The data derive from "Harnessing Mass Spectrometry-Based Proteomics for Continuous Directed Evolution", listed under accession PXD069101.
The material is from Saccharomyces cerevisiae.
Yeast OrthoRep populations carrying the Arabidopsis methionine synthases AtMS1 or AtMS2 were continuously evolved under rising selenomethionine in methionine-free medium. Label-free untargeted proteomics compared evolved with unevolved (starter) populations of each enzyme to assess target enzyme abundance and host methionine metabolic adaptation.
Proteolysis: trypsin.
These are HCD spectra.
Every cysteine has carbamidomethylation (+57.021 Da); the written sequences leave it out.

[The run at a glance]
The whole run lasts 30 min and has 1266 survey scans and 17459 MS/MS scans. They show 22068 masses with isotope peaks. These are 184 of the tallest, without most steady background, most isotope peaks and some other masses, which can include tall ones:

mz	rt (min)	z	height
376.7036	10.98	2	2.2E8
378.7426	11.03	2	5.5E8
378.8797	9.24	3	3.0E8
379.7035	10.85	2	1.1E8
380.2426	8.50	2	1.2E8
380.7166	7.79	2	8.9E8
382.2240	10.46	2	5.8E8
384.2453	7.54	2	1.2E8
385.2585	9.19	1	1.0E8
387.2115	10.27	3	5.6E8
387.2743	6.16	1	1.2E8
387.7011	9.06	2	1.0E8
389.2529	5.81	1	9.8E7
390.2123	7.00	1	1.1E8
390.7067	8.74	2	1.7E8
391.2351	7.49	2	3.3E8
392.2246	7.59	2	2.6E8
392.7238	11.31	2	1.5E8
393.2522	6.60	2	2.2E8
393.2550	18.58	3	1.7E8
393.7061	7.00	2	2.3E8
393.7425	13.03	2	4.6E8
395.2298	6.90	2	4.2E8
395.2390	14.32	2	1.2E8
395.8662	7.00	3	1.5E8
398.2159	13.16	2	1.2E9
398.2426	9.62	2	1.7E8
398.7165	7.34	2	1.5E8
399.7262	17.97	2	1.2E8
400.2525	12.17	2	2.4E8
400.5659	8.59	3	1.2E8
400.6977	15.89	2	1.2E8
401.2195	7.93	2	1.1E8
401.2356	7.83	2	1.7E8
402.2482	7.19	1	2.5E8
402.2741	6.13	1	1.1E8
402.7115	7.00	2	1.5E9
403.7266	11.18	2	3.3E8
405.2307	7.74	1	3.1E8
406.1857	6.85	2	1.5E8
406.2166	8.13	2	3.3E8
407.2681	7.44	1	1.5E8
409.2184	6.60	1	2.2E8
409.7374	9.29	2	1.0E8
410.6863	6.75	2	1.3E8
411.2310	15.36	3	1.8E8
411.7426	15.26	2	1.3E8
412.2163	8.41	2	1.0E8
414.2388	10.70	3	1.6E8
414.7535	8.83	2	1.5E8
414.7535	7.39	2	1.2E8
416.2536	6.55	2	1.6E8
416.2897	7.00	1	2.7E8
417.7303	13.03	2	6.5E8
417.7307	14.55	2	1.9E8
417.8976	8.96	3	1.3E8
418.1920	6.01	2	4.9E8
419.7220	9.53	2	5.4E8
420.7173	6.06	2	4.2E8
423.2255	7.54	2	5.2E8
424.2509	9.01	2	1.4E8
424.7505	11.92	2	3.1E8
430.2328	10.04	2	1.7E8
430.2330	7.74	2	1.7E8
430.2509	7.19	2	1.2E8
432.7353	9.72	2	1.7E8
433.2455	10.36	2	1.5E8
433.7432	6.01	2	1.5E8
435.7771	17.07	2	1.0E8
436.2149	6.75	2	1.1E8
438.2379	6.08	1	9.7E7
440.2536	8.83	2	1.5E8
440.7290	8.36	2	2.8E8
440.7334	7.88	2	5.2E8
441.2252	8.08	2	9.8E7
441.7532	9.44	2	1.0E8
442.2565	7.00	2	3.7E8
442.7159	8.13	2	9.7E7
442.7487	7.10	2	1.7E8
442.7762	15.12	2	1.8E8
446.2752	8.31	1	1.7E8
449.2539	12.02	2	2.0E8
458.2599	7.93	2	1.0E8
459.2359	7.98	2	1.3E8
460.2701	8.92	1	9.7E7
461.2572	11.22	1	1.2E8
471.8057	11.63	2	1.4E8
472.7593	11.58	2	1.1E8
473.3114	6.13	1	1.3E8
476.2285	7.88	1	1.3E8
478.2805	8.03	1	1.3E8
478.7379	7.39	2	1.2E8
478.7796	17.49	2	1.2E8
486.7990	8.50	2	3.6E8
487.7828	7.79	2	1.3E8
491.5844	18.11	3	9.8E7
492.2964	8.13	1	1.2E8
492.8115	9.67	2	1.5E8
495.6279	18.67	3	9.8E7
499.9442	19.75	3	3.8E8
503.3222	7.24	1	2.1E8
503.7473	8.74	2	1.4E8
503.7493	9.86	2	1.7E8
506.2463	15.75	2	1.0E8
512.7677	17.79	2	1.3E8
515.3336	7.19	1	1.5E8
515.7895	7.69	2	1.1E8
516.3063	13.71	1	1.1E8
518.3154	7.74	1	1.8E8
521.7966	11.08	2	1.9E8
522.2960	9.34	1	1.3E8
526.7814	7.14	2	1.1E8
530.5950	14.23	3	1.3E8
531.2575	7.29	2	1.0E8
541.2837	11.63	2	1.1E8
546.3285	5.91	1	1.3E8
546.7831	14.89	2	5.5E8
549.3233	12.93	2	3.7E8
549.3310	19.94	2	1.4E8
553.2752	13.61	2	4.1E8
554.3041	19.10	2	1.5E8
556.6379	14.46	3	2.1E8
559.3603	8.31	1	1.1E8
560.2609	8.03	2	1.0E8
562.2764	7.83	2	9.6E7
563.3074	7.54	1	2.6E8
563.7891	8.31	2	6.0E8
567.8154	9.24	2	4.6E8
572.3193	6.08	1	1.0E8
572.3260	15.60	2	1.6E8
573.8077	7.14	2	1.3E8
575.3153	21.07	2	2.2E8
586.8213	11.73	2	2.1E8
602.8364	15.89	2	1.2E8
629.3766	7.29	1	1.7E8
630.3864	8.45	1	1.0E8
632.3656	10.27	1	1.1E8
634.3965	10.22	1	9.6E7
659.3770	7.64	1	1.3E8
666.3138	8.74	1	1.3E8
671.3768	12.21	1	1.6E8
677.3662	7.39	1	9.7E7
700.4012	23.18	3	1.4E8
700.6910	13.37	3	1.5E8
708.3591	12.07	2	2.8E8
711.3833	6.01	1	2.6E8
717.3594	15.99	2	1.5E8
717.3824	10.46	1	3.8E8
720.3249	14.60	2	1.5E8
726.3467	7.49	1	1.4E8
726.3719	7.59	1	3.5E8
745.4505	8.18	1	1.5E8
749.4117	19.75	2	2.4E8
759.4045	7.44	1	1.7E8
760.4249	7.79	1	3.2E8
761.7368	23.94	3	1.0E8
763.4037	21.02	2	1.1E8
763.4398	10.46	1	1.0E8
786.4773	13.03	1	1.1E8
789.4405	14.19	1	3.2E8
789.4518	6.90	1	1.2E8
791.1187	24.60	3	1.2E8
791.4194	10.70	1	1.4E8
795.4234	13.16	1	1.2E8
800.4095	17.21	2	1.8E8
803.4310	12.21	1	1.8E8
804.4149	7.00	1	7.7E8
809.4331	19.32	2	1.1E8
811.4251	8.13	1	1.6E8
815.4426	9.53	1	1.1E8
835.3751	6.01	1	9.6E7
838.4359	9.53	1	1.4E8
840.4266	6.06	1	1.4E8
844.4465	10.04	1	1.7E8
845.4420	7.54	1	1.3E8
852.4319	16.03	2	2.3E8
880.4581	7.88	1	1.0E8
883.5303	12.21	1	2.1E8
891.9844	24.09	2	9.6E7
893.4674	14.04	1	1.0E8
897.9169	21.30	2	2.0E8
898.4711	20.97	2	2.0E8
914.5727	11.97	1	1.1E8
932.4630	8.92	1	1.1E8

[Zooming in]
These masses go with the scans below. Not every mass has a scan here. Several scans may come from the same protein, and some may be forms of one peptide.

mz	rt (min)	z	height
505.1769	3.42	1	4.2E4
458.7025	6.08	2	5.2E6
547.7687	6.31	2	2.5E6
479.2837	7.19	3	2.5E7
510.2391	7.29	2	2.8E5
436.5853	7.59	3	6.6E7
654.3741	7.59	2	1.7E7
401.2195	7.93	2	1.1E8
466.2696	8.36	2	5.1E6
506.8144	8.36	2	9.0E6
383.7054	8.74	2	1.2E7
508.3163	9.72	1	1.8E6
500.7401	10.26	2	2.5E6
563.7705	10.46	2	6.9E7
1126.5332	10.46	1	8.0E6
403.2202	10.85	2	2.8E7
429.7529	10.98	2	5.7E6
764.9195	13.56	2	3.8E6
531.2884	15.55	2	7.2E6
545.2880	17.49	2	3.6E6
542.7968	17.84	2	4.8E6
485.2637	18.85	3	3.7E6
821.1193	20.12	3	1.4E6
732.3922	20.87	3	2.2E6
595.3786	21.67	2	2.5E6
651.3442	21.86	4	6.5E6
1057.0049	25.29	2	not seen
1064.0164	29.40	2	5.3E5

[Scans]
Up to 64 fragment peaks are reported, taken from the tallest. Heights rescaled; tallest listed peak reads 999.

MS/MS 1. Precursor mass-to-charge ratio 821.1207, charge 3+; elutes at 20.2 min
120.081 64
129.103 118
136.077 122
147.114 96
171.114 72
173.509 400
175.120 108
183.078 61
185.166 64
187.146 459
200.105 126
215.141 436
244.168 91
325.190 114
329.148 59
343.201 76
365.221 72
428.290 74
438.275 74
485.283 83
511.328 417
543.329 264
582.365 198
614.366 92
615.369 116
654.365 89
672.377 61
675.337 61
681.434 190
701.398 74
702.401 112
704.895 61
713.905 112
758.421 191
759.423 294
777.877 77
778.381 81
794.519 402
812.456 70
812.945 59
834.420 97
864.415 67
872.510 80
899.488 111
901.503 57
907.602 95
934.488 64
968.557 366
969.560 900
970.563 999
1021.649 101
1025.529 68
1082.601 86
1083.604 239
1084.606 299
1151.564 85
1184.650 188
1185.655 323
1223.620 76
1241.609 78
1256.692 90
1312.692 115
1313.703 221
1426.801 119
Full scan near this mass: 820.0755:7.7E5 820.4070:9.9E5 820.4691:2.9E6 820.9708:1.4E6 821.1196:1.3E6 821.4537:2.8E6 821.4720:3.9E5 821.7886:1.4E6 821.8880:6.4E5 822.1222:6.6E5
Fragment annotation: y1 +K at 147.11, y5 at 511.33, y6 +A at 582.37, y7 +V at 681.43, y8 +L at 794.52, y9 +I at 907.60, y10 +N at 1021.65, b2 +LT at 215.14, b10 at 1025.53, b12 +SE at 1241.61, b15^2+ +AQN at 777.88, b16^2+ +I at 834.42, y1-H2O at 129.10, a2 at 187.15, int. VAPG at 325.19, int. EAQ at 329.15, int. PGPI at 365.22, b15^2+ M+1 at 778.38
Top candidate: LTELTHATSASEAQNILVAPGPIK [fairly confident]
Source protein: Protein GVP36 (GVP36, P40531)

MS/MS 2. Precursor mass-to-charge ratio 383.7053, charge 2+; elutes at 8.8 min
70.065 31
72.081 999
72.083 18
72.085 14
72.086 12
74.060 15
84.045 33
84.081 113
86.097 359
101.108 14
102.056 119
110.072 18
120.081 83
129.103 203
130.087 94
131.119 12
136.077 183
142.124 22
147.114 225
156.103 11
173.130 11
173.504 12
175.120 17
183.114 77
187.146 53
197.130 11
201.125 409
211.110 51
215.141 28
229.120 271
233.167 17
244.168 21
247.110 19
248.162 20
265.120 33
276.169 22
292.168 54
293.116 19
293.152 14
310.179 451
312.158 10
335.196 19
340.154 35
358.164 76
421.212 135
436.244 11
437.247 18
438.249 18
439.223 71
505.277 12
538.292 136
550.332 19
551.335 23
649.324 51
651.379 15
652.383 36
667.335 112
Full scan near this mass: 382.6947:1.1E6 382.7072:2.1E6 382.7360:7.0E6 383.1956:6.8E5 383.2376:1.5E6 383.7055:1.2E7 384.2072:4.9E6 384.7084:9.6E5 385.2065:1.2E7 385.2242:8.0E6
Fragment annotation: nothing assigned
Top candidate: not identified

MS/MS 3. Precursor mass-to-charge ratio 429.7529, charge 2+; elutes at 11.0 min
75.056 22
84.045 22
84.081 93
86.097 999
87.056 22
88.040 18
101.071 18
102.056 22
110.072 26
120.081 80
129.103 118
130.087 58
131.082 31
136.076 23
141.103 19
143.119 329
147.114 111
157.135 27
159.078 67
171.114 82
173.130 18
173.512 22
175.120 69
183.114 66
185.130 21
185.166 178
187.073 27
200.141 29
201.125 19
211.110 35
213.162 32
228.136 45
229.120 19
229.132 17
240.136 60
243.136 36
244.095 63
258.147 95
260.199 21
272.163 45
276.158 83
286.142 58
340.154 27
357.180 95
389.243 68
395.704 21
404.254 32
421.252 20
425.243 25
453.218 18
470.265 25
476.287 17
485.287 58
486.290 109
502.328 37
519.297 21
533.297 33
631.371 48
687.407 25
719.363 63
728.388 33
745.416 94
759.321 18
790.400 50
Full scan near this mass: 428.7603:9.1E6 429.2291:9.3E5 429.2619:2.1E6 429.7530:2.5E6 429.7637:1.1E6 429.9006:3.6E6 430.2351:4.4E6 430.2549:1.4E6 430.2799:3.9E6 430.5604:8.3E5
Fragment annotation: y1 +K at 147.11, y2 +E at 276.16, y3 +I at 389.24, y4 +L at 502.33, y5 +E at 631.37, y6 +N at 745.42, b2 +LN at 228.14, b3 +E at 357.18, b4 +L at 470.27, y1-H2O at 129.10, y1-NH3 at 130.09, y2-H2O at 258.15, y6-NH3 at 728.39, b2-NH3 at 211.11, b3-NH3 at 340.15, a2 at 200.14, int. EL at 243.14, int. NE at 244.10, imm(E-H2O) at 84.05, imm(K-NH3) at 84.08, imm(L/I) at 86.10, imm(N) at 87.06, imm(E) at 102.06
Top candidate: LNELIEK [confident]
Source protein: Heat shock protein homolog SSE1 (SSE1, P32589) (or a close relative)

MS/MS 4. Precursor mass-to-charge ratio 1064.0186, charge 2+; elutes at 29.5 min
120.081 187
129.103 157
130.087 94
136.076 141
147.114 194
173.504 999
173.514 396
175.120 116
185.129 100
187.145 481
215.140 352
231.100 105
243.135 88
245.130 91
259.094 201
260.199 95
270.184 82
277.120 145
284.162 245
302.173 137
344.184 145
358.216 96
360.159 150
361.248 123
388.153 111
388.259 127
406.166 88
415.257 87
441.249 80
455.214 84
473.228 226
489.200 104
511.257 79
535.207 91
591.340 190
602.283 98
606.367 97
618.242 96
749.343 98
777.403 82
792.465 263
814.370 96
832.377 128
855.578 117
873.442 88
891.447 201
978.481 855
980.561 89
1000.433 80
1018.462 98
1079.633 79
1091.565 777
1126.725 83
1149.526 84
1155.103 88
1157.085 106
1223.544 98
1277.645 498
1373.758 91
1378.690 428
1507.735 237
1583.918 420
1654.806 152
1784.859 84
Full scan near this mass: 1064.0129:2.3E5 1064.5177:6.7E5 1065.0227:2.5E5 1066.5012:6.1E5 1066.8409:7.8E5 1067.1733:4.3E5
Fragment annotation: y1 +K at 147.11, y2 +L at 260.20, y3 +T at 361.25, y5 +TE at 591.34, y7 +AD at 777.40, y8 +N at 891.45, y9 +S at 978.48, y10 +L at 1091.57, y11 +W at 1277.65, y12 +T at 1378.69, y13 +E at 1507.74, y14 +F at 1654.81, b2 +TI at 215.14, b3 +E at 344.18, b4 +E at 473.23, b6 +FE at 749.34, y1-H2O at 129.10, y1-NH3 at 130.09, y8-H2O at 873.44, b4-H2O at 455.21, b5-H2O at 602.28, b7-H2O at 832.38, b8-H2O at 1018.46, a2 at 187.15, int. ET at 231.10, int. IE at 243.14, int. EE at 259.09, int. EF at 277.12, int. EEF-H2O at 388.15, int. EEF at 406.17, int. EEFE at 535.21, imm(F) at 120.08
Top candidate: TIEEFETWLSNADTETLK [confident]
Source protein: Cysteine--tRNA ligase (YNL247W, P53852)

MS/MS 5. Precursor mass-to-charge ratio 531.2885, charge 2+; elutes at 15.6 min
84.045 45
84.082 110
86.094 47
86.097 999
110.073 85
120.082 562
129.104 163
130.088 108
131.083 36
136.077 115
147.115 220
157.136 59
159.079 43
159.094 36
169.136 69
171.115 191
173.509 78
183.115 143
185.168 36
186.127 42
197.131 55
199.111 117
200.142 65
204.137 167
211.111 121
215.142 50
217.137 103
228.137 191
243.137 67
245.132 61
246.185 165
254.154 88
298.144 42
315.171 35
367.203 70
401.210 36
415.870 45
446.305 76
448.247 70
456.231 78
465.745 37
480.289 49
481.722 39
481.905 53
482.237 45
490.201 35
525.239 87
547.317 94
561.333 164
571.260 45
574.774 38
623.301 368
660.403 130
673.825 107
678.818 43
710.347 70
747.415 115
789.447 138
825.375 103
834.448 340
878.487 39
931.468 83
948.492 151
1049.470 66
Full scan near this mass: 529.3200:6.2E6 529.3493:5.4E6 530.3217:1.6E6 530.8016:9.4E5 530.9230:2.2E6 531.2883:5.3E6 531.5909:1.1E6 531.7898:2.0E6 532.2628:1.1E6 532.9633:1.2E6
Fragment annotation: y1 +K at 147.12, y2 +V at 246.19, y4 +TV at 446.31, y5 +D at 561.33, y6 +W at 747.42, y7 +S at 834.45, y8 +N at 948.49, b2 +LN at 228.14, b3 +S at 315.17, y1-H2O at 129.10, y1-NH3 at 130.09, y4-NH3^2+ at 215.14, y8-NH3 at 931.47, y8-H2O^2+ at 465.75, b2-NH3 at 211.11, b3-NH3 at 298.14, a2 at 200.14, int. SWDT at 490.20, imm(K-NH3) at 84.08, imm(L/I) at 86.10, imm(W) at 159.09
Top candidate: LNSWDTVVK [confident]
Source protein: Homocysteine S-methyltransferase 2 (SAM4, Q08985) (or a close relative)

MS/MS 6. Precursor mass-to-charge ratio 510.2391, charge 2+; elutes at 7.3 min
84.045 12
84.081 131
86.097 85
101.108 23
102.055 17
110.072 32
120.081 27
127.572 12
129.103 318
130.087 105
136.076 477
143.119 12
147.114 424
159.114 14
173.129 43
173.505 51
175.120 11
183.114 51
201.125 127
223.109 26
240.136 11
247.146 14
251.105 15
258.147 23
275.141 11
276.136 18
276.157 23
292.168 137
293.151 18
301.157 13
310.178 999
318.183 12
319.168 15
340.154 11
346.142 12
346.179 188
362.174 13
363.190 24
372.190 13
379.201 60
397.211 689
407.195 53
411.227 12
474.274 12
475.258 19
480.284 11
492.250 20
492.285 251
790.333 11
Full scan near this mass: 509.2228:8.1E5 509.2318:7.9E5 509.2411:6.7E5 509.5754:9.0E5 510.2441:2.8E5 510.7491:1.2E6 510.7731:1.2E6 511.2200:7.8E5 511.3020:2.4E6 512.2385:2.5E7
Fragment annotation: nothing assigned
Top candidate: no reliable match

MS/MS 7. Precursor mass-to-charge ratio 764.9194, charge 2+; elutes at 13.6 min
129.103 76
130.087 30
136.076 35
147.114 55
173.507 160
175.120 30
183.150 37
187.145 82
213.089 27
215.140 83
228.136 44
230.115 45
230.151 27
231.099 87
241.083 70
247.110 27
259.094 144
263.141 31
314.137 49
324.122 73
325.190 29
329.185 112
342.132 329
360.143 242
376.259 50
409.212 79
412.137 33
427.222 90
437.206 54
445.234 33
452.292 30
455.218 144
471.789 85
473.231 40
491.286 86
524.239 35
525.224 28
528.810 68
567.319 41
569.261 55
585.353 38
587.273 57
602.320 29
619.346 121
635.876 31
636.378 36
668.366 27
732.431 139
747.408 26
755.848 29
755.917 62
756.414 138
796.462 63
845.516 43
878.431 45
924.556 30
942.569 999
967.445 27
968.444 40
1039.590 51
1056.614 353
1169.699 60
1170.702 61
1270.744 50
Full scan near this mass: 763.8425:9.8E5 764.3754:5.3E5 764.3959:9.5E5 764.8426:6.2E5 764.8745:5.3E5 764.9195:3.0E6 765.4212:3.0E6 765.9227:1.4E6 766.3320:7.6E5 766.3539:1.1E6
Fragment annotation: y1 +K at 147.11, y3 +TK at 376.26, y4 +D at 491.29, y5 +Q at 619.35, y6 +I at 732.43, y7 +I at 845.52, y8 +P at 942.57, y8^2+ at 471.79, y9 +N at 1056.61, y9^2+ at 528.81, y10 +L at 1169.70, y10^2+ at 585.35, y11 +T at 1270.74, y11^2+ at 635.88, b2 +EE at 259.09, b3 +T at 360.14, b4 +L at 473.23, b5 +N at 587.27, y1-H2O at 129.10, y1-NH3 at 130.09, y5-NH3 at 602.32, y8-H2O at 924.56, y9-NH3 at 1039.59, b2-H2O at 241.08, b3-H2O at 342.13, b4-H2O at 455.22, b5-H2O at 569.26, a2 at 231.10, a4 at 445.23, p-H2O^2+ at 755.92, p-NH3^2+ at 756.41, int. TL-CO at 187.15, int. TL at 215.14, int. LN at 228.14, int. TK at 230.15, int. LNP at 325.19, int. TLN at 329.19, int. PIIQ at 452.29, int. PIIQD at 567.32, int. PIIQDT at 668.37, y11^2+ M+1 at 636.38, y10 M+1 at 1170.70
Top candidate: EETLNPIIQDTKK [confident]
Source protein: Inorganic pyrophosphatase (IPP1, P00817)

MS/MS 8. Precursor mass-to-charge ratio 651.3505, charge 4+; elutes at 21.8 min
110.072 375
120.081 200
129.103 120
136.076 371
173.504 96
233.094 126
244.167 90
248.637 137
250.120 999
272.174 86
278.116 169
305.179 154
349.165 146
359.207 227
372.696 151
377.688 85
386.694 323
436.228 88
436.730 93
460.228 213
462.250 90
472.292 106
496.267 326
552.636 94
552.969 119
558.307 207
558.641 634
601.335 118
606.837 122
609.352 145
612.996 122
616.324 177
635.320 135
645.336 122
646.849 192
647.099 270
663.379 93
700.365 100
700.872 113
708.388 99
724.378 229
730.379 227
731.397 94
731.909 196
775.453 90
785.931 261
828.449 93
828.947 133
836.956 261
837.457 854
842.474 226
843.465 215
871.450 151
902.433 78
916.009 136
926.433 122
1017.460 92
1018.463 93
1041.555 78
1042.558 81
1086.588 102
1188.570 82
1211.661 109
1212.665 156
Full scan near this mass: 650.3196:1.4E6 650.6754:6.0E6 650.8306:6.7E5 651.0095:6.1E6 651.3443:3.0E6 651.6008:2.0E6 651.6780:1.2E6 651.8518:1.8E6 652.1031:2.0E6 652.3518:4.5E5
Fragment annotation: y4 at 472.29, y5 +E at 601.34, y6 +E at 730.38, y7 +L at 843.47, y9 +DK at 1086.59, y12^2+ +NTV at 700.87, y14^2+ +GL at 785.93, y15^2+ +I at 842.47, y16^2+ +F at 916.01, b6 at 635.32, b7^2+ +H at 386.69, b8^2+ +F at 460.23, b7-H2O^2+ at 377.69, b13-H2O^2+ at 700.37, p-H2O^4+ at 646.85, p-NH3^4+ at 647.10, imm(H) at 110.07, imm(F) at 120.08
Top candidate: HTELPGHFIGLNTVDKLEESPLR [fairly confident]
Source protein: Acetyl-CoA carboxylase (ACC1, Q00955)

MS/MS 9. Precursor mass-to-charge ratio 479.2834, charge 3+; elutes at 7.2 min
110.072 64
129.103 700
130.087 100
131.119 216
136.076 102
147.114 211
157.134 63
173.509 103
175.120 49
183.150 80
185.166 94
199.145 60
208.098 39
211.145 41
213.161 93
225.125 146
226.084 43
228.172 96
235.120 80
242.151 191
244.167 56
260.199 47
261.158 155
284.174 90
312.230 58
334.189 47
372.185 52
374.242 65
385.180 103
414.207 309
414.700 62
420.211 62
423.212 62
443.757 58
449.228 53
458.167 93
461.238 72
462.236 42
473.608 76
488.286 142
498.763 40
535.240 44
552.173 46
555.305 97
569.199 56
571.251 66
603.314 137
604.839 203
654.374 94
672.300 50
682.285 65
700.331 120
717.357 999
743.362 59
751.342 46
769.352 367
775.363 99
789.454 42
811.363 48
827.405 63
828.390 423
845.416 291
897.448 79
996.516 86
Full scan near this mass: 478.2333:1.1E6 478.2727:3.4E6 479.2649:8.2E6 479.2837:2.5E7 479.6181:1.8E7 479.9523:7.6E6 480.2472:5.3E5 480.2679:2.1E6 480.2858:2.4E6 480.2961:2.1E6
Fragment annotation: y1 +K at 147.11, y4 +EGS at 420.21, y5 +D at 535.24, y6 +H at 672.30, y7 +P at 769.35, y7^2+ at 385.18, y8 +K at 897.45, y8^2+ at 449.23, y9 +V at 996.52, y9^2+ at 498.76, y10^2+ +I at 555.31, y11^2+ +V at 604.84, y12^2+ +V at 654.37, b2 +KV at 228.17, y1-H2O at 129.10, y1-NH3 at 130.09, y7-H2O at 751.34, b2-NH3 at 211.15, p-NH3^3+ at 473.61, int. VVI at 312.23, imm(H) at 110.07
Top candidate: KVVIVKPHDEGSK [confident]
Source protein: Large ribosomal subunit protein eL27A (RPL27A, P0C2H6) (or a close relative)

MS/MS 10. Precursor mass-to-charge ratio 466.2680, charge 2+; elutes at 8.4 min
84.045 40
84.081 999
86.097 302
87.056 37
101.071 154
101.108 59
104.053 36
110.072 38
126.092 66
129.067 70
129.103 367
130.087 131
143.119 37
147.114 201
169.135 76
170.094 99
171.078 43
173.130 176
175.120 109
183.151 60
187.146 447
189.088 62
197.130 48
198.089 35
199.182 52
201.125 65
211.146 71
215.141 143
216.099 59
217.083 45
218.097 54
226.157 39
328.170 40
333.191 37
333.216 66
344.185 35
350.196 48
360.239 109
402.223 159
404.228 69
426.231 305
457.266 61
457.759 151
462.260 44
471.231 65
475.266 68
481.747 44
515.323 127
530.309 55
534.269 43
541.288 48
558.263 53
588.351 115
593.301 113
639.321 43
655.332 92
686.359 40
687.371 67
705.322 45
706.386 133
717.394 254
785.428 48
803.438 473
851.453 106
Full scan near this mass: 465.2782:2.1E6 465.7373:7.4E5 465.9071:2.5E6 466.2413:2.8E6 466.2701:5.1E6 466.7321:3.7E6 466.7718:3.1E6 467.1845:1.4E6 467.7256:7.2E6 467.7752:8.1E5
Fragment annotation: y1 +K at 147.11, y3 +SV at 333.22, y4 +E at 462.26, y5 +M at 593.30, y6 +L at 706.39, y7 +P at 803.44, y7^2+ at 402.22, b2 +KP at 226.16, b6 at 686.36, b7 +V at 785.43, y1-H2O at 129.10, y1-NH3 at 130.09, a1 at 101.11, p-H2O^2+ at 457.27, p-NH3^2+ at 457.76, int. PLME at 471.23, int. PLMES at 558.26, imm(E-H2O) at 84.05, imm(K-NH3) at 84.08, imm(L/I) at 86.10, imm(M) at 104.05
Top candidate: KPLMESVK [fairly confident]
Source protein: ATP-dependent 6-phosphofructokinase subunit beta (PFK2, P16862)

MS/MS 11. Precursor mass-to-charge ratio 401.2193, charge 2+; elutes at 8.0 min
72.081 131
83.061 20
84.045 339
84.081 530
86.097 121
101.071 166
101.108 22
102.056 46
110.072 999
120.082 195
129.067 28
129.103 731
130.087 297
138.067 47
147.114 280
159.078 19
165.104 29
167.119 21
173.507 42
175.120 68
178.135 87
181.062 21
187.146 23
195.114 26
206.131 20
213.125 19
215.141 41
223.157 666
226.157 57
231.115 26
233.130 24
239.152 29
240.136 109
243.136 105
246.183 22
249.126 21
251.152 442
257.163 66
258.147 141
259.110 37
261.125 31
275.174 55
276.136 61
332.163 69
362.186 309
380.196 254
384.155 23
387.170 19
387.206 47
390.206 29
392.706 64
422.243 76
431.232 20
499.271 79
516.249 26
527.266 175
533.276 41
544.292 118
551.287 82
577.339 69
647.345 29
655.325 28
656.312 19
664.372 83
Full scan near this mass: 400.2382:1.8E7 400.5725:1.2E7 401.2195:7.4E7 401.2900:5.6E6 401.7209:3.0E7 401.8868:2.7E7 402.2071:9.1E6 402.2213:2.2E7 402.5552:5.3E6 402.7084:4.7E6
Fragment annotation: y1 +K at 147.11, y3 +GA at 275.17, y6 +FEI at 664.37, b4 at 527.27, b6 +GA at 655.33, y1-H2O at 129.10, y1-NH3 at 130.09, y3-H2O at 257.16, y3-NH3 at 258.15, y6-NH3 at 647.35, a4 at 499.27, p-NH3^2+ at 392.71, int. FEI at 390.21, imm(E-H2O) at 84.05, imm(K-NH3) at 84.08, imm(L/I) at 86.10, imm(K) at 101.11, imm(E) at 102.06, imm(H) at 110.07, imm(F) at 120.08
Top candidate: HFEIGAK [leaning]
Source protein: Intermembrane lipid transfer protein VPS13 (VPS13, Q07878), if the peptide is right

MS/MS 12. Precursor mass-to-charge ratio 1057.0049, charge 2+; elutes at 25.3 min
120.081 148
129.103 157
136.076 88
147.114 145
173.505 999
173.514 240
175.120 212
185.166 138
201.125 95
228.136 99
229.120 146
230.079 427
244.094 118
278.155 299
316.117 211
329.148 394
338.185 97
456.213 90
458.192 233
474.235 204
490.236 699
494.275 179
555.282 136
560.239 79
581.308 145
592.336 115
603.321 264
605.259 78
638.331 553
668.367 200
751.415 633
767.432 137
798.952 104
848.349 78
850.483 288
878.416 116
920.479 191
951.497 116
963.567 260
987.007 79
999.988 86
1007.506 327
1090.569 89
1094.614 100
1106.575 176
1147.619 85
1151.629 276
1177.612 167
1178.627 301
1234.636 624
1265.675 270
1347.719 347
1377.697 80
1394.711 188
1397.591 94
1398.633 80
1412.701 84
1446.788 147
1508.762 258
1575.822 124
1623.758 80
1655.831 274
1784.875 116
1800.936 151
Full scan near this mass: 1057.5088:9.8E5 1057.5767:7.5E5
Fragment annotation: y1 +R at 175.12, y2 +Y at 338.19, y4 +GV at 494.28, y5 +S at 581.31, y6 +G at 638.33, y7 +L at 751.42, y8 +V at 850.48, y9 +L at 963.57, y10 +M at 1094.61, y11 +G at 1151.63, y12 +N at 1265.68, y13 +E at 1394.71, y14 +N at 1508.76, y15 +F at 1655.83, y16 +E at 1784.88, y18^2+ +DV at 999.99, b2 +ND at 230.08, b3 +V at 329.15, b4 +E at 458.19, b5 +F at 605.26, b7 +NE at 848.35, y13-NH3 at 1377.70, int. VE-CO at 201.13, int. VE at 229.12, int. NE at 244.09, int. VEFN at 490.24, imm(F) at 120.08, imm(Y) at 136.08
Top candidate: NDVEFNENGMLVLGSGVYR [fairly confident]
Source protein: Carbamoyl phosphate synthase arginine-specific large chain (CPA2, P03965)

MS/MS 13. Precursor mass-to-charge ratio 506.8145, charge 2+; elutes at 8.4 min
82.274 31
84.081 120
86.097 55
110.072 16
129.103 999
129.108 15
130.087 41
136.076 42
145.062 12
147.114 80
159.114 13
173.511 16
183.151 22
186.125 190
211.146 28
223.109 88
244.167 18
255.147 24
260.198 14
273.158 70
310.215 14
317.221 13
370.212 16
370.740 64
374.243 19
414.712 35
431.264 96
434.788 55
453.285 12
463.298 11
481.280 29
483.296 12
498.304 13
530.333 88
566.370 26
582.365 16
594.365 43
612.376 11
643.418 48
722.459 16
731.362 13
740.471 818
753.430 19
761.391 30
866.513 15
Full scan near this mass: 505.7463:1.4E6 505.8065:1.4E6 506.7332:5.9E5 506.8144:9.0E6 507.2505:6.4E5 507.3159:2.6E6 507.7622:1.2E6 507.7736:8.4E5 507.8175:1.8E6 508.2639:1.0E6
Fragment annotation: y1 +K at 147.11, y2 +I at 260.20, y3 +G at 317.22, y4 +G at 374.24, y5 +G at 431.26, y6 +V at 530.33, y7 +L at 643.42, y8 +P at 740.47, y8^2+ at 370.74, y9^2+ +K at 434.79, y10^2+ +G at 463.30, b2 +SG at 145.06, b3 +K at 273.16, b4 +P at 370.21, b5 +L at 483.30, b6 +V at 582.37, b9 +GGG at 753.43, b10 +I at 866.51, y1-H2O at 129.10, y1-NH3 at 130.09, b3-H2O at 255.15, p-NH3^2+ at 498.30, int. PL-CO at 183.15, int. GK at 186.13, int. PL at 211.15, int. PLV at 310.22, int. PLVGGG at 481.28, imm(K-NH3) at 84.08, imm(L/I) at 86.10
Top candidate: SGKPLVGGGIK [confident]
Source protein: Translation machinery-associated protein 7 (TMA7, Q3E764)

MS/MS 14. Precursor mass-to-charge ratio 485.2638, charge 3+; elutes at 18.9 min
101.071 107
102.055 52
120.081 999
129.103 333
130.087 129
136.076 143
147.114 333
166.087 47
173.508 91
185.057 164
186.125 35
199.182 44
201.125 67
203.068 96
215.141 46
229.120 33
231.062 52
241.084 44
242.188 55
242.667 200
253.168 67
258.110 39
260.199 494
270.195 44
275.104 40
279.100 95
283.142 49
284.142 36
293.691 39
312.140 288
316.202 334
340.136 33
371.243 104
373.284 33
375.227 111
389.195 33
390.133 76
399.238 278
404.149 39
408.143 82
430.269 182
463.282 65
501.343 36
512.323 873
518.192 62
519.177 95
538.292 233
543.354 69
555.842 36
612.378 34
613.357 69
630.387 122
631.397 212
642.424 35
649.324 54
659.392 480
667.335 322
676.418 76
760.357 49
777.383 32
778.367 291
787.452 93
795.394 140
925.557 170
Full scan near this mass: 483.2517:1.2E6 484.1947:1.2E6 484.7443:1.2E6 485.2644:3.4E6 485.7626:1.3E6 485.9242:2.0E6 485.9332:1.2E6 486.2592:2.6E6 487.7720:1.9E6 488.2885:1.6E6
Fragment annotation: y1 +K at 147.11, y2 +I at 260.20, y3 +D at 375.23, y4 +Y at 538.29, y5 +E at 667.34, y6 +Q at 795.39, b2 +LR at 270.20, b3 +E at 399.24, b4 +L at 512.32, b5 +F at 659.39, b6 +Q at 787.45, y1-H2O at 129.10, y1-NH3 at 130.09, y2-H2O at 242.19, y5-H2O at 649.32, y6-H2O at 777.38, y6-NH3 at 778.37, y6-H2O^2+ at 389.20, b2-NH3 at 253.17, a3 at 371.24, a5 at 631.40, int. DI-CO at 201.13, int. DI at 229.12, int. QE at 258.11, int. YD at 279.10, int. EYD-H2O at 390.13, int. EYD at 408.14, imm(Q) at 101.07, imm(E) at 102.06, imm(F) at 120.08, imm(Y) at 136.08
Top candidate: LRELFQEYDIK [confident]
Source protein: Carbamoyl phosphate synthase arginine-specific large chain (CPA2, P03965)

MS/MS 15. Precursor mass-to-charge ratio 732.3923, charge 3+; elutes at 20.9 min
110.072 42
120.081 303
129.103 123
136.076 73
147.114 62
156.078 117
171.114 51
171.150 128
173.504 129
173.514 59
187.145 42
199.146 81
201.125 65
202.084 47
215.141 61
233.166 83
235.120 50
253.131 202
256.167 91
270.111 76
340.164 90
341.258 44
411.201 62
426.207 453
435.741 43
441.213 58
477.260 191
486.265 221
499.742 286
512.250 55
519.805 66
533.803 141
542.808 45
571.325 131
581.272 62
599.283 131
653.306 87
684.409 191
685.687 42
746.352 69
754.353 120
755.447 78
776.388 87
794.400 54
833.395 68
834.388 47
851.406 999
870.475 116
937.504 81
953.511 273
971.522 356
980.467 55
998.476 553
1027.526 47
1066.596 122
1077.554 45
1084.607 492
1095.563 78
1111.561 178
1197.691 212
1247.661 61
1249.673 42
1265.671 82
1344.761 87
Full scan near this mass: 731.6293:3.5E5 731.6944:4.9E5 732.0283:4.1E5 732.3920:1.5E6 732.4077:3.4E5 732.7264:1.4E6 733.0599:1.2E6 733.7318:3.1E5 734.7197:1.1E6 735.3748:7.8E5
Fragment annotation: y1 +H at 156.08, y2 +P at 253.13, y3 +S at 340.16, y4 +A at 411.20, y6 +NQ at 653.31, y7 +T at 754.35, y8 +P at 851.41, y8^2+ at 426.21, y9 +F at 998.48, y9^2+ at 499.74, y10 +I at 1111.56, b5 at 571.33, b6 +I at 684.41, b7 +A at 755.45, b8 +D at 870.48, b8^2+ at 435.74, b9 +T at 971.52, b9^2+ at 486.27, b10 +L at 1084.61, b10^2+ at 542.81, b11 +I at 1197.69, b12 +F at 1344.76, y2-H2O at 235.12, y8-H2O at 833.40, y8-NH3 at 834.39, y9-H2O at 980.47, b9-H2O at 953.51, b9-H2O^2+ at 477.26, b10-H2O at 1066.60, b10-H2O^2+ at 533.80, int. TL-CO at 187.15, int. TV at 201.13, int. TL at 215.14, int. PTNQ at 441.21, int. PTNQA at 512.25, int. PTNQAS at 599.28, imm(H) at 110.07, imm(F) at 120.08
Top candidate: KQNTVIADTLIFPTNQASPH [confident]
Source protein: NADP-dependent 3-hydroxy acid dehydrogenase (YMR226C, Q05016)

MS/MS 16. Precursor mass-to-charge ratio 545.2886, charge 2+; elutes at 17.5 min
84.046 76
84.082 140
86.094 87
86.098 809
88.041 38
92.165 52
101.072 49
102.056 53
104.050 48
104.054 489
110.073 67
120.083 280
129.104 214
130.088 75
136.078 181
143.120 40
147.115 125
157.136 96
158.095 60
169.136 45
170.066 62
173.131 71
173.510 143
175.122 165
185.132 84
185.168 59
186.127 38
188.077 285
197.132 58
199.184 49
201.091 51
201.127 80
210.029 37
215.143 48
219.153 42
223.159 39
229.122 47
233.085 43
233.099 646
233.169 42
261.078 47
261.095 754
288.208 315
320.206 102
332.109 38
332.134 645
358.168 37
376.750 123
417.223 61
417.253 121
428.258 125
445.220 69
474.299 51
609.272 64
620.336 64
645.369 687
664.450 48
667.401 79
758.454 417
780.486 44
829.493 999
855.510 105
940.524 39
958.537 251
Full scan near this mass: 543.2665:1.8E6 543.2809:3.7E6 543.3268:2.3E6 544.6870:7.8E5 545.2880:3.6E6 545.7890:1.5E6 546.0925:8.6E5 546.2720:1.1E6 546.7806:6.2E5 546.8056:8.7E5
Fragment annotation: y1 +R at 175.12, y2 +I at 288.21, y3 +E at 417.25, y5 +VE at 645.37, y6 +L at 758.45, y7 +A at 829.49, y8 +E at 958.54, b2 +ME at 261.10, b3 +A at 332.13, b4 +L at 445.22, y1-NH3 at 158.10, y8-H2O at 940.52, a2 at 233.10, a4 at 417.22, int. AL-CO at 157.14, int. AL at 185.13, int. EA at 201.09, int. VE-CO at 201.13, int. VE at 229.12, int. VEE at 358.17, imm(E-H2O) at 84.05, imm(L/I) at 86.10, imm(E) at 102.06, imm(M) at 104.05
Top candidate: MEALVEEIR [confident]
Source protein: Benzil reductase ((S)-benzoin forming) IRC24 (IRC24, P40580)

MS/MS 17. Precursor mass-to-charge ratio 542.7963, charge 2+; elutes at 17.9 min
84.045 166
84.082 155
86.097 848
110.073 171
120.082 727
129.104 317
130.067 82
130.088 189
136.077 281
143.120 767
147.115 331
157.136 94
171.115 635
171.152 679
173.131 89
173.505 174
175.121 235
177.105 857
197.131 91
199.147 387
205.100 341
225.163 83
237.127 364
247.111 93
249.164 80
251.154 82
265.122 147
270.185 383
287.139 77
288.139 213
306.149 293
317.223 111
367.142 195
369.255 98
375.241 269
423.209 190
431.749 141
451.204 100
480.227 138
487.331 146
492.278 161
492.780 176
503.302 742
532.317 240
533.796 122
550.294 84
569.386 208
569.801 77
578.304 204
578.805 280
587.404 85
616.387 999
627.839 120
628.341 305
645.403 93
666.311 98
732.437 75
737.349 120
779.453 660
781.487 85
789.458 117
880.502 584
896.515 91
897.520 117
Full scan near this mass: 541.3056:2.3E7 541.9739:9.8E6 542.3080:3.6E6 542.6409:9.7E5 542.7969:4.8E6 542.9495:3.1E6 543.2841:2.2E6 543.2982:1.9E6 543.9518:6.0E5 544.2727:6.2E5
Fragment annotation: y1 +R at 175.12, y3 +SI at 375.24, y4 +Q at 503.30, y5 +I at 616.39, y6 +Y at 779.45, y7 +T at 880.50, b2 +GF at 205.10, b3 +T at 306.15, y7-H2O^2+ at 431.75, b3-H2O at 288.14, b4-H2O at 451.20, a2 at 177.11, p-H2O^2+ at 533.80, int. TY-CO at 237.13, int. TY-H2O at 247.11, int. TY at 265.12, imm(Q-NH3) at 84.05, imm(L/I) at 86.10, imm(F) at 120.08, imm(Y) at 136.08
Top candidate: GFTYIQSIR [confident]
Source protein: Inorganic phosphate transporter PHO86 (PHO86, P46956)

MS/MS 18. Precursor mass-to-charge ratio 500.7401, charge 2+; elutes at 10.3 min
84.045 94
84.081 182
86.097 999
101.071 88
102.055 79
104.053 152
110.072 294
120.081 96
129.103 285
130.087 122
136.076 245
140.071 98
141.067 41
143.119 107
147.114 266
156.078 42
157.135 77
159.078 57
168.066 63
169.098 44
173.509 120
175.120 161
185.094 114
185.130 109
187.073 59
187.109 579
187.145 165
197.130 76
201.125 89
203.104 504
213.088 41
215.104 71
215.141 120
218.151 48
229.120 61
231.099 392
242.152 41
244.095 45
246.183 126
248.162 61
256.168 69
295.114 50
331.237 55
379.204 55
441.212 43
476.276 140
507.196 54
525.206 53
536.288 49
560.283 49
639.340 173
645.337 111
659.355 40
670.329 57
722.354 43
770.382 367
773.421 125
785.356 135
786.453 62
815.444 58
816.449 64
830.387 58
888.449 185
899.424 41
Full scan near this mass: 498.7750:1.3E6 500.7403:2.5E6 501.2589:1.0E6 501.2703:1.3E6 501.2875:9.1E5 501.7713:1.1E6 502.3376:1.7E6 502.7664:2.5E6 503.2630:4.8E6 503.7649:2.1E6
Fragment annotation: y1 +K at 147.11, y2 +V at 246.18, y4 +TE at 476.28, y5 +Y at 639.34, y6 +M at 770.38, y7 +E at 899.42, b2 +TE at 231.10, b4 +MY at 525.21, y1-H2O at 129.10, y1-NH3 at 130.09, y7-H2O^2+ at 441.21, b2-H2O at 213.09, b4-H2O at 507.20, a2 at 203.10, imm(E-H2O) at 84.05, imm(K-NH3) at 84.08, imm(E) at 102.06, imm(M) at 104.05, imm(Y) at 136.08
Top candidate: TEMYTEVK [confident]
Source protein: Acetyl-CoA carboxylase (ACC1, Q00955)

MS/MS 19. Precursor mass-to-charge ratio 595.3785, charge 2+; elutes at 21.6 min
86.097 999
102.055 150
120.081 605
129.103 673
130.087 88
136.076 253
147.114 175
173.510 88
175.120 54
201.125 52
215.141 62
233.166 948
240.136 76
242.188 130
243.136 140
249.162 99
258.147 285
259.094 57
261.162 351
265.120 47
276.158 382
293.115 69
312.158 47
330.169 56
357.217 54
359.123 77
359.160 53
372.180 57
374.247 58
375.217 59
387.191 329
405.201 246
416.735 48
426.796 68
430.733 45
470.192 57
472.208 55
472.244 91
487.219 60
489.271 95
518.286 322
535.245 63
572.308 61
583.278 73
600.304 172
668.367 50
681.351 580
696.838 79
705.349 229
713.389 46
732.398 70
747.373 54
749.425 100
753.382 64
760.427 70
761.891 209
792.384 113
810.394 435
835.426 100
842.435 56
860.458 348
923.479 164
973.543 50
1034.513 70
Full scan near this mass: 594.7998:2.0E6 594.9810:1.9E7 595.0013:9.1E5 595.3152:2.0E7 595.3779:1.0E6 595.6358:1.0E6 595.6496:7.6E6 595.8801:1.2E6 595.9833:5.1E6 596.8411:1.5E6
Fragment annotation: nothing assigned
Top candidate: unknown

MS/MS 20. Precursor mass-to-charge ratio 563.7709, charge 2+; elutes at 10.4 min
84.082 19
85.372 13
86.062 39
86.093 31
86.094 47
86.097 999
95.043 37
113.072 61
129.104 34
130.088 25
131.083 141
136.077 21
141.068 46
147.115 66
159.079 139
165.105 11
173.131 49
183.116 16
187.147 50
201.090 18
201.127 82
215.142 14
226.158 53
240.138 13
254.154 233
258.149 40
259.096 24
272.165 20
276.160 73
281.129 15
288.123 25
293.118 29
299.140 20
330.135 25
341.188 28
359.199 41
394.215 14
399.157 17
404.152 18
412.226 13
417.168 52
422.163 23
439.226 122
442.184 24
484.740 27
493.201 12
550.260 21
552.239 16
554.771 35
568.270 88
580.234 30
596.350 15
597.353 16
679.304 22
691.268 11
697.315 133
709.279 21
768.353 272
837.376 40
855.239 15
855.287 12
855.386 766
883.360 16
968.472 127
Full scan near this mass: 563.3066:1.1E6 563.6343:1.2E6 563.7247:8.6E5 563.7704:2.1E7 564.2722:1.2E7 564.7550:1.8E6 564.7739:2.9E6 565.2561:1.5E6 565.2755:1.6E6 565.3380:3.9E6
Fragment annotation: y1 +K at 147.12, y2 +E at 276.16, y3 +Y at 439.23, y4 +E at 568.27, y5 +E at 697.32, y6 +A at 768.35, y7 +S at 855.39, y8 +I at 968.47, y8^2+ at 484.74, b2 +GT at 159.08, b3 +I at 272.17, b4 +S at 359.20, y1-H2O at 129.10, y1-NH3 at 130.09, y2-H2O at 258.15, y4-H2O at 550.26, y5-H2O at 679.30, y7-H2O at 837.38, b2-H2O at 141.07, b3-H2O at 254.15, b4-H2O at 341.19, b5-H2O at 412.23, a2 at 131.08, p-H2O^2+ at 554.77, int. IS-CO at 173.13, int. IS-H2O at 183.12, int. TI-CO at 187.15, int. AE at 201.09, int. IS at 201.13, int. TI at 215.14, int. EE at 259.10, int. SAE at 288.12, int. EY at 293.12, int. AEE at 330.14, int. EEY-H2O at 404.15, int. SAEE at 417.17, int. EEY at 422.16, int. AEEY at 493.20, imm(K-NH3) at 84.08, imm(L/I) at 86.10, imm(Y) at 136.08
Top candidate: GTISAEEYEK [confident]
Source protein: 5-methyltetrahydropteroyltriglutamate--homocysteine methyltransferase (MET6, P05694)

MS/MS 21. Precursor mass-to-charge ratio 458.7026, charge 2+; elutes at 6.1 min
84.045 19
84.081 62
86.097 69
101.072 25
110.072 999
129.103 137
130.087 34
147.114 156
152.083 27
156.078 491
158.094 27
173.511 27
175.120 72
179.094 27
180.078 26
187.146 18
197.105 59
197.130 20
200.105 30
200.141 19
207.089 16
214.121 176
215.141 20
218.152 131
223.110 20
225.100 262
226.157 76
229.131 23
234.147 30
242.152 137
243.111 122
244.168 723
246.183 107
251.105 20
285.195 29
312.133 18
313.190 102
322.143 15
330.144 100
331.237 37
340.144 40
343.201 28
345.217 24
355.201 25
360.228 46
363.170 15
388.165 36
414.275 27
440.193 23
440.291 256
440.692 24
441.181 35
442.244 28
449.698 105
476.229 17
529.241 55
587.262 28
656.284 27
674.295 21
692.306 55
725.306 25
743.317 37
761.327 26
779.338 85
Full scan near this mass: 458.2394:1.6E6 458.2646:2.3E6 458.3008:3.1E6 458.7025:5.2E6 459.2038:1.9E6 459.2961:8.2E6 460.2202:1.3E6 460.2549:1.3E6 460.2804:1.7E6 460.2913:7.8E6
Fragment annotation: y1 +H at 156.08, y2 +S at 243.11, y3 +S at 330.14, y5 +AQ at 529.24, y6 +Y at 692.31, y7 +S at 779.34, b2 +HS at 225.10, b3 +Y at 388.17, b5 +AQ at 587.26, b6 +S at 674.30, b7 +S at 761.33, y3-H2O at 312.13, y4-H2O at 440.19, y4-NH3 at 441.18, b2-H2O at 207.09, b6-H2O at 656.28, b7-H2O at 743.32, a2 at 197.11, p-H2O^2+ at 449.70, int. AQ at 200.11, int. SY-CO at 223.11, int. SY at 251.11, int. SYA at 322.14, int. YAQ at 363.17, imm(Q-NH3) at 84.05, imm(Q) at 101.07, imm(H) at 110.07
Top candidate: HSYAQSSH [confident]
Source protein: Small ribosomal subunit protein eS1A (RPS1A, P33442) (or a close relative)

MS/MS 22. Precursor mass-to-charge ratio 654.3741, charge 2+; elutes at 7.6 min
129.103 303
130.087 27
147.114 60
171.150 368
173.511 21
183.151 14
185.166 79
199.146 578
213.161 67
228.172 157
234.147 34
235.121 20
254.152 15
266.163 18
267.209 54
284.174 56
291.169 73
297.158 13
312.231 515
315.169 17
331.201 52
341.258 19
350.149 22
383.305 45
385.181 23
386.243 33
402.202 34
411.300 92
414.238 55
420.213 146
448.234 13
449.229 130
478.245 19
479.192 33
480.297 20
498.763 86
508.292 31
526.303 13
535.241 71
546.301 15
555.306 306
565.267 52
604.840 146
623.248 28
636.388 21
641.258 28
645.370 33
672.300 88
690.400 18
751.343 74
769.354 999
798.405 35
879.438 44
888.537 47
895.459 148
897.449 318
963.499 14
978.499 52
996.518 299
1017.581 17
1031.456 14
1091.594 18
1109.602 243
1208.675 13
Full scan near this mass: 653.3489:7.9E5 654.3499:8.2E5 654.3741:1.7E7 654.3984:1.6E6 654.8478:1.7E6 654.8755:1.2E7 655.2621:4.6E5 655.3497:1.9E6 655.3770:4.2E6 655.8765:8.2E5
Against scan 9, the neutral mass is about 128.09 Da lighter. Recurring here: scan 9's y7, y7^2+, y8, y8^2+, y9, y9^2+, y10^2+ and y11^2+.
Fragment annotation: y1 +K at 147.11, y2 +S at 234.15, y3 +G at 291.17, y4 +E at 420.21, y5 +D at 535.24, y6 +H at 672.30, y7 +P at 769.35, y7^2+ at 385.18, y8 +K at 897.45, y8^2+ at 449.23, y9 +V at 996.52, y9^2+ at 498.76, y10 +I at 1109.60, y10^2+ at 555.31, y11 +V at 1208.68, y11^2+ at 604.84, b2 +VV at 199.15, b3 +I at 312.23, b4 +V at 411.30, b8 at 888.54, b9 +E at 1017.58, y1-H2O at 129.10, y1-NH3 at 130.09, y4-H2O at 402.20, y7-H2O at 751.34, y8-H2O at 879.44, y10-H2O at 1091.59, y10-H2O^2+ at 546.30, a2 at 171.15, a4 at 383.31, p-H2O^2+ at 645.37, int. VI-CO at 185.17, int. VI at 213.16, int. VK at 228.17, int. PH at 235.12, int. IVK at 341.26, int. PHD at 350.15, int. KPHD at 478.25, int. PHDE at 479.19, int. PHDEGS at 623.25
Top candidate: VVIVKPHDEGSK [confident]
Source protein: Large ribosomal subunit protein eL27A (RPL27A, P0C2H6) (or a close relative)
Apparently also in the isolation window: KADVPPPSADPSK (2+), giving b3 at 315.17, y3 at 331.20, b4 at 414.24, y8 at 798.41, y9 at 895.46, b10 at 978.50

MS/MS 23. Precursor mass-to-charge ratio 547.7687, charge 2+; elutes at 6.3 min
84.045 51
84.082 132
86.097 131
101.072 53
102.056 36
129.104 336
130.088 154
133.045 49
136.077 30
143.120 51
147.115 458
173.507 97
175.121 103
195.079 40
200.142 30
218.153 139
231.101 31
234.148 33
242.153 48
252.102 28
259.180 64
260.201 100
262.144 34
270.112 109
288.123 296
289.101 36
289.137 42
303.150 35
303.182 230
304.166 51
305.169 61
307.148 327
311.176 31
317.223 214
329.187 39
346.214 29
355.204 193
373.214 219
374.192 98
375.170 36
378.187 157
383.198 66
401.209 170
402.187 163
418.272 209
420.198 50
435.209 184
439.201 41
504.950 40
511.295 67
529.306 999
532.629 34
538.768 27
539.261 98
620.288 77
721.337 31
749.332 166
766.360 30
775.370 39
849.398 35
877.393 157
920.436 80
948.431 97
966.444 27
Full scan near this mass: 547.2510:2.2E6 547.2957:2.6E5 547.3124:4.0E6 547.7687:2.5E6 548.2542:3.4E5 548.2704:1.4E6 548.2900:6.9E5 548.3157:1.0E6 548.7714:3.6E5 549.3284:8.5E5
Fragment annotation: y1 +K at 147.12, y2 +A at 218.15, y3 +Q at 346.21, y7 at 775.37, b5 at 620.29, b6 +E at 749.33, b6^2+ at 375.17, b7 +Q at 877.39, b7^2+ at 439.20, b8 +A at 948.43, y1-H2O at 129.10, y1-NH3 at 130.09, y2-H2O at 200.14, y3-NH3 at 329.19, b2-NH3 at 303.15, a6 at 721.34, a7 at 849.40, a8 at 920.44, p-H2O^2+ at 538.77, p-NH3^2+ at 539.26, imm(E-H2O) at 84.05, imm(K-NH3) at 84.08, imm(Q) at 101.07, imm(E) at 102.06, imm(Y) at 136.08
Top candidate: YRGNEEQAK [confident]
Source protein: NADP-dependent 3-hydroxy acid dehydrogenase (YMR226C, Q05016)

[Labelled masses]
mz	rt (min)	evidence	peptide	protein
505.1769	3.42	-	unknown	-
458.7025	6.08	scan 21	HSYAQSSH	RPS1A (or a close relative)
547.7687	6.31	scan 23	YRGNEEQAK	YMR226C
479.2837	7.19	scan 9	KVVIVKPHDEGSK	RPL27A (or a close relative)
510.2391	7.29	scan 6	unknown	-
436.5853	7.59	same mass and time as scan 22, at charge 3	VVIVKPHDEGSK	RPL27A (or a close relative)
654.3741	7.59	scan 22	VVIVKPHDEGSK	RPL27A (or a close relative)
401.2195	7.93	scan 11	HFEIGAK (uncertain)	VPS13, if the peptide is right
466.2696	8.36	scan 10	KPLMESVK	PFK2
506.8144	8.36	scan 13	SGKPLVGGGIK	TMA7
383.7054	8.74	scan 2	unknown	-
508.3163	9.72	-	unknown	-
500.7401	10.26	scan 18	TEMYTEVK	ACC1
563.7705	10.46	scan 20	GTISAEEYEK	MET6
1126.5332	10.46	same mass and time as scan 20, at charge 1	GTISAEEYEK	MET6
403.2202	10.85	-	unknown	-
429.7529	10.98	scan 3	LNELIEK	SSE1 (or a close relative)
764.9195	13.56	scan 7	EETLNPIIQDTKK	IPP1
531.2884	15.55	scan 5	LNSWDTVVK	SAM4 (or a close relative)
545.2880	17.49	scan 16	MEALVEEIR	IRC24
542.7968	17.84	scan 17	GFTYIQSIR	PHO86
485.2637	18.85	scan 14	LRELFQEYDIK	CPA2
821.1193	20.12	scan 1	LTELTHATSASEAQNILVAPGPIK	GVP36
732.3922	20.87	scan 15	KQNTVIADTLIFPTNQASPH	YMR226C
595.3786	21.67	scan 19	unknown	-
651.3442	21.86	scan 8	HTELPGHFIGLNTVDKLEESPLR	ACC1
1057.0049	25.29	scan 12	NDVEFNENGMLVLGSGVYR	CPA2
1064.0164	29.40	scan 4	TIEEFETWLSNADTETLK	YNL247W

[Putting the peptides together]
- Scans 8 and 18: 2 peptides of Acetyl-CoA carboxylase (ACC1, Q00955). These scans cover residues 25-47 and 1454-1461 of its 2233 residues.
- Scans 9 and 22: 2 peptides of Large ribosomal subunit protein eL27A (RPL27A, P0C2H6). These scans cover residues 22-34 of its 136 residues. Each could also come from a close relative.
- Scans 12 and 14: 2 peptides of Carbamoyl phosphate synthase arginine-specific large chain (CPA2, P03965). These scans cover residues 572-590 and 1029-1039 of its 1118 residues.
- Scans 15 and 23: 2 peptides of NADP-dependent 3-hydroxy acid dehydrogenase (YMR226C, Q05016). These scans cover residues 210-218 and 243-262 of its 267 residues.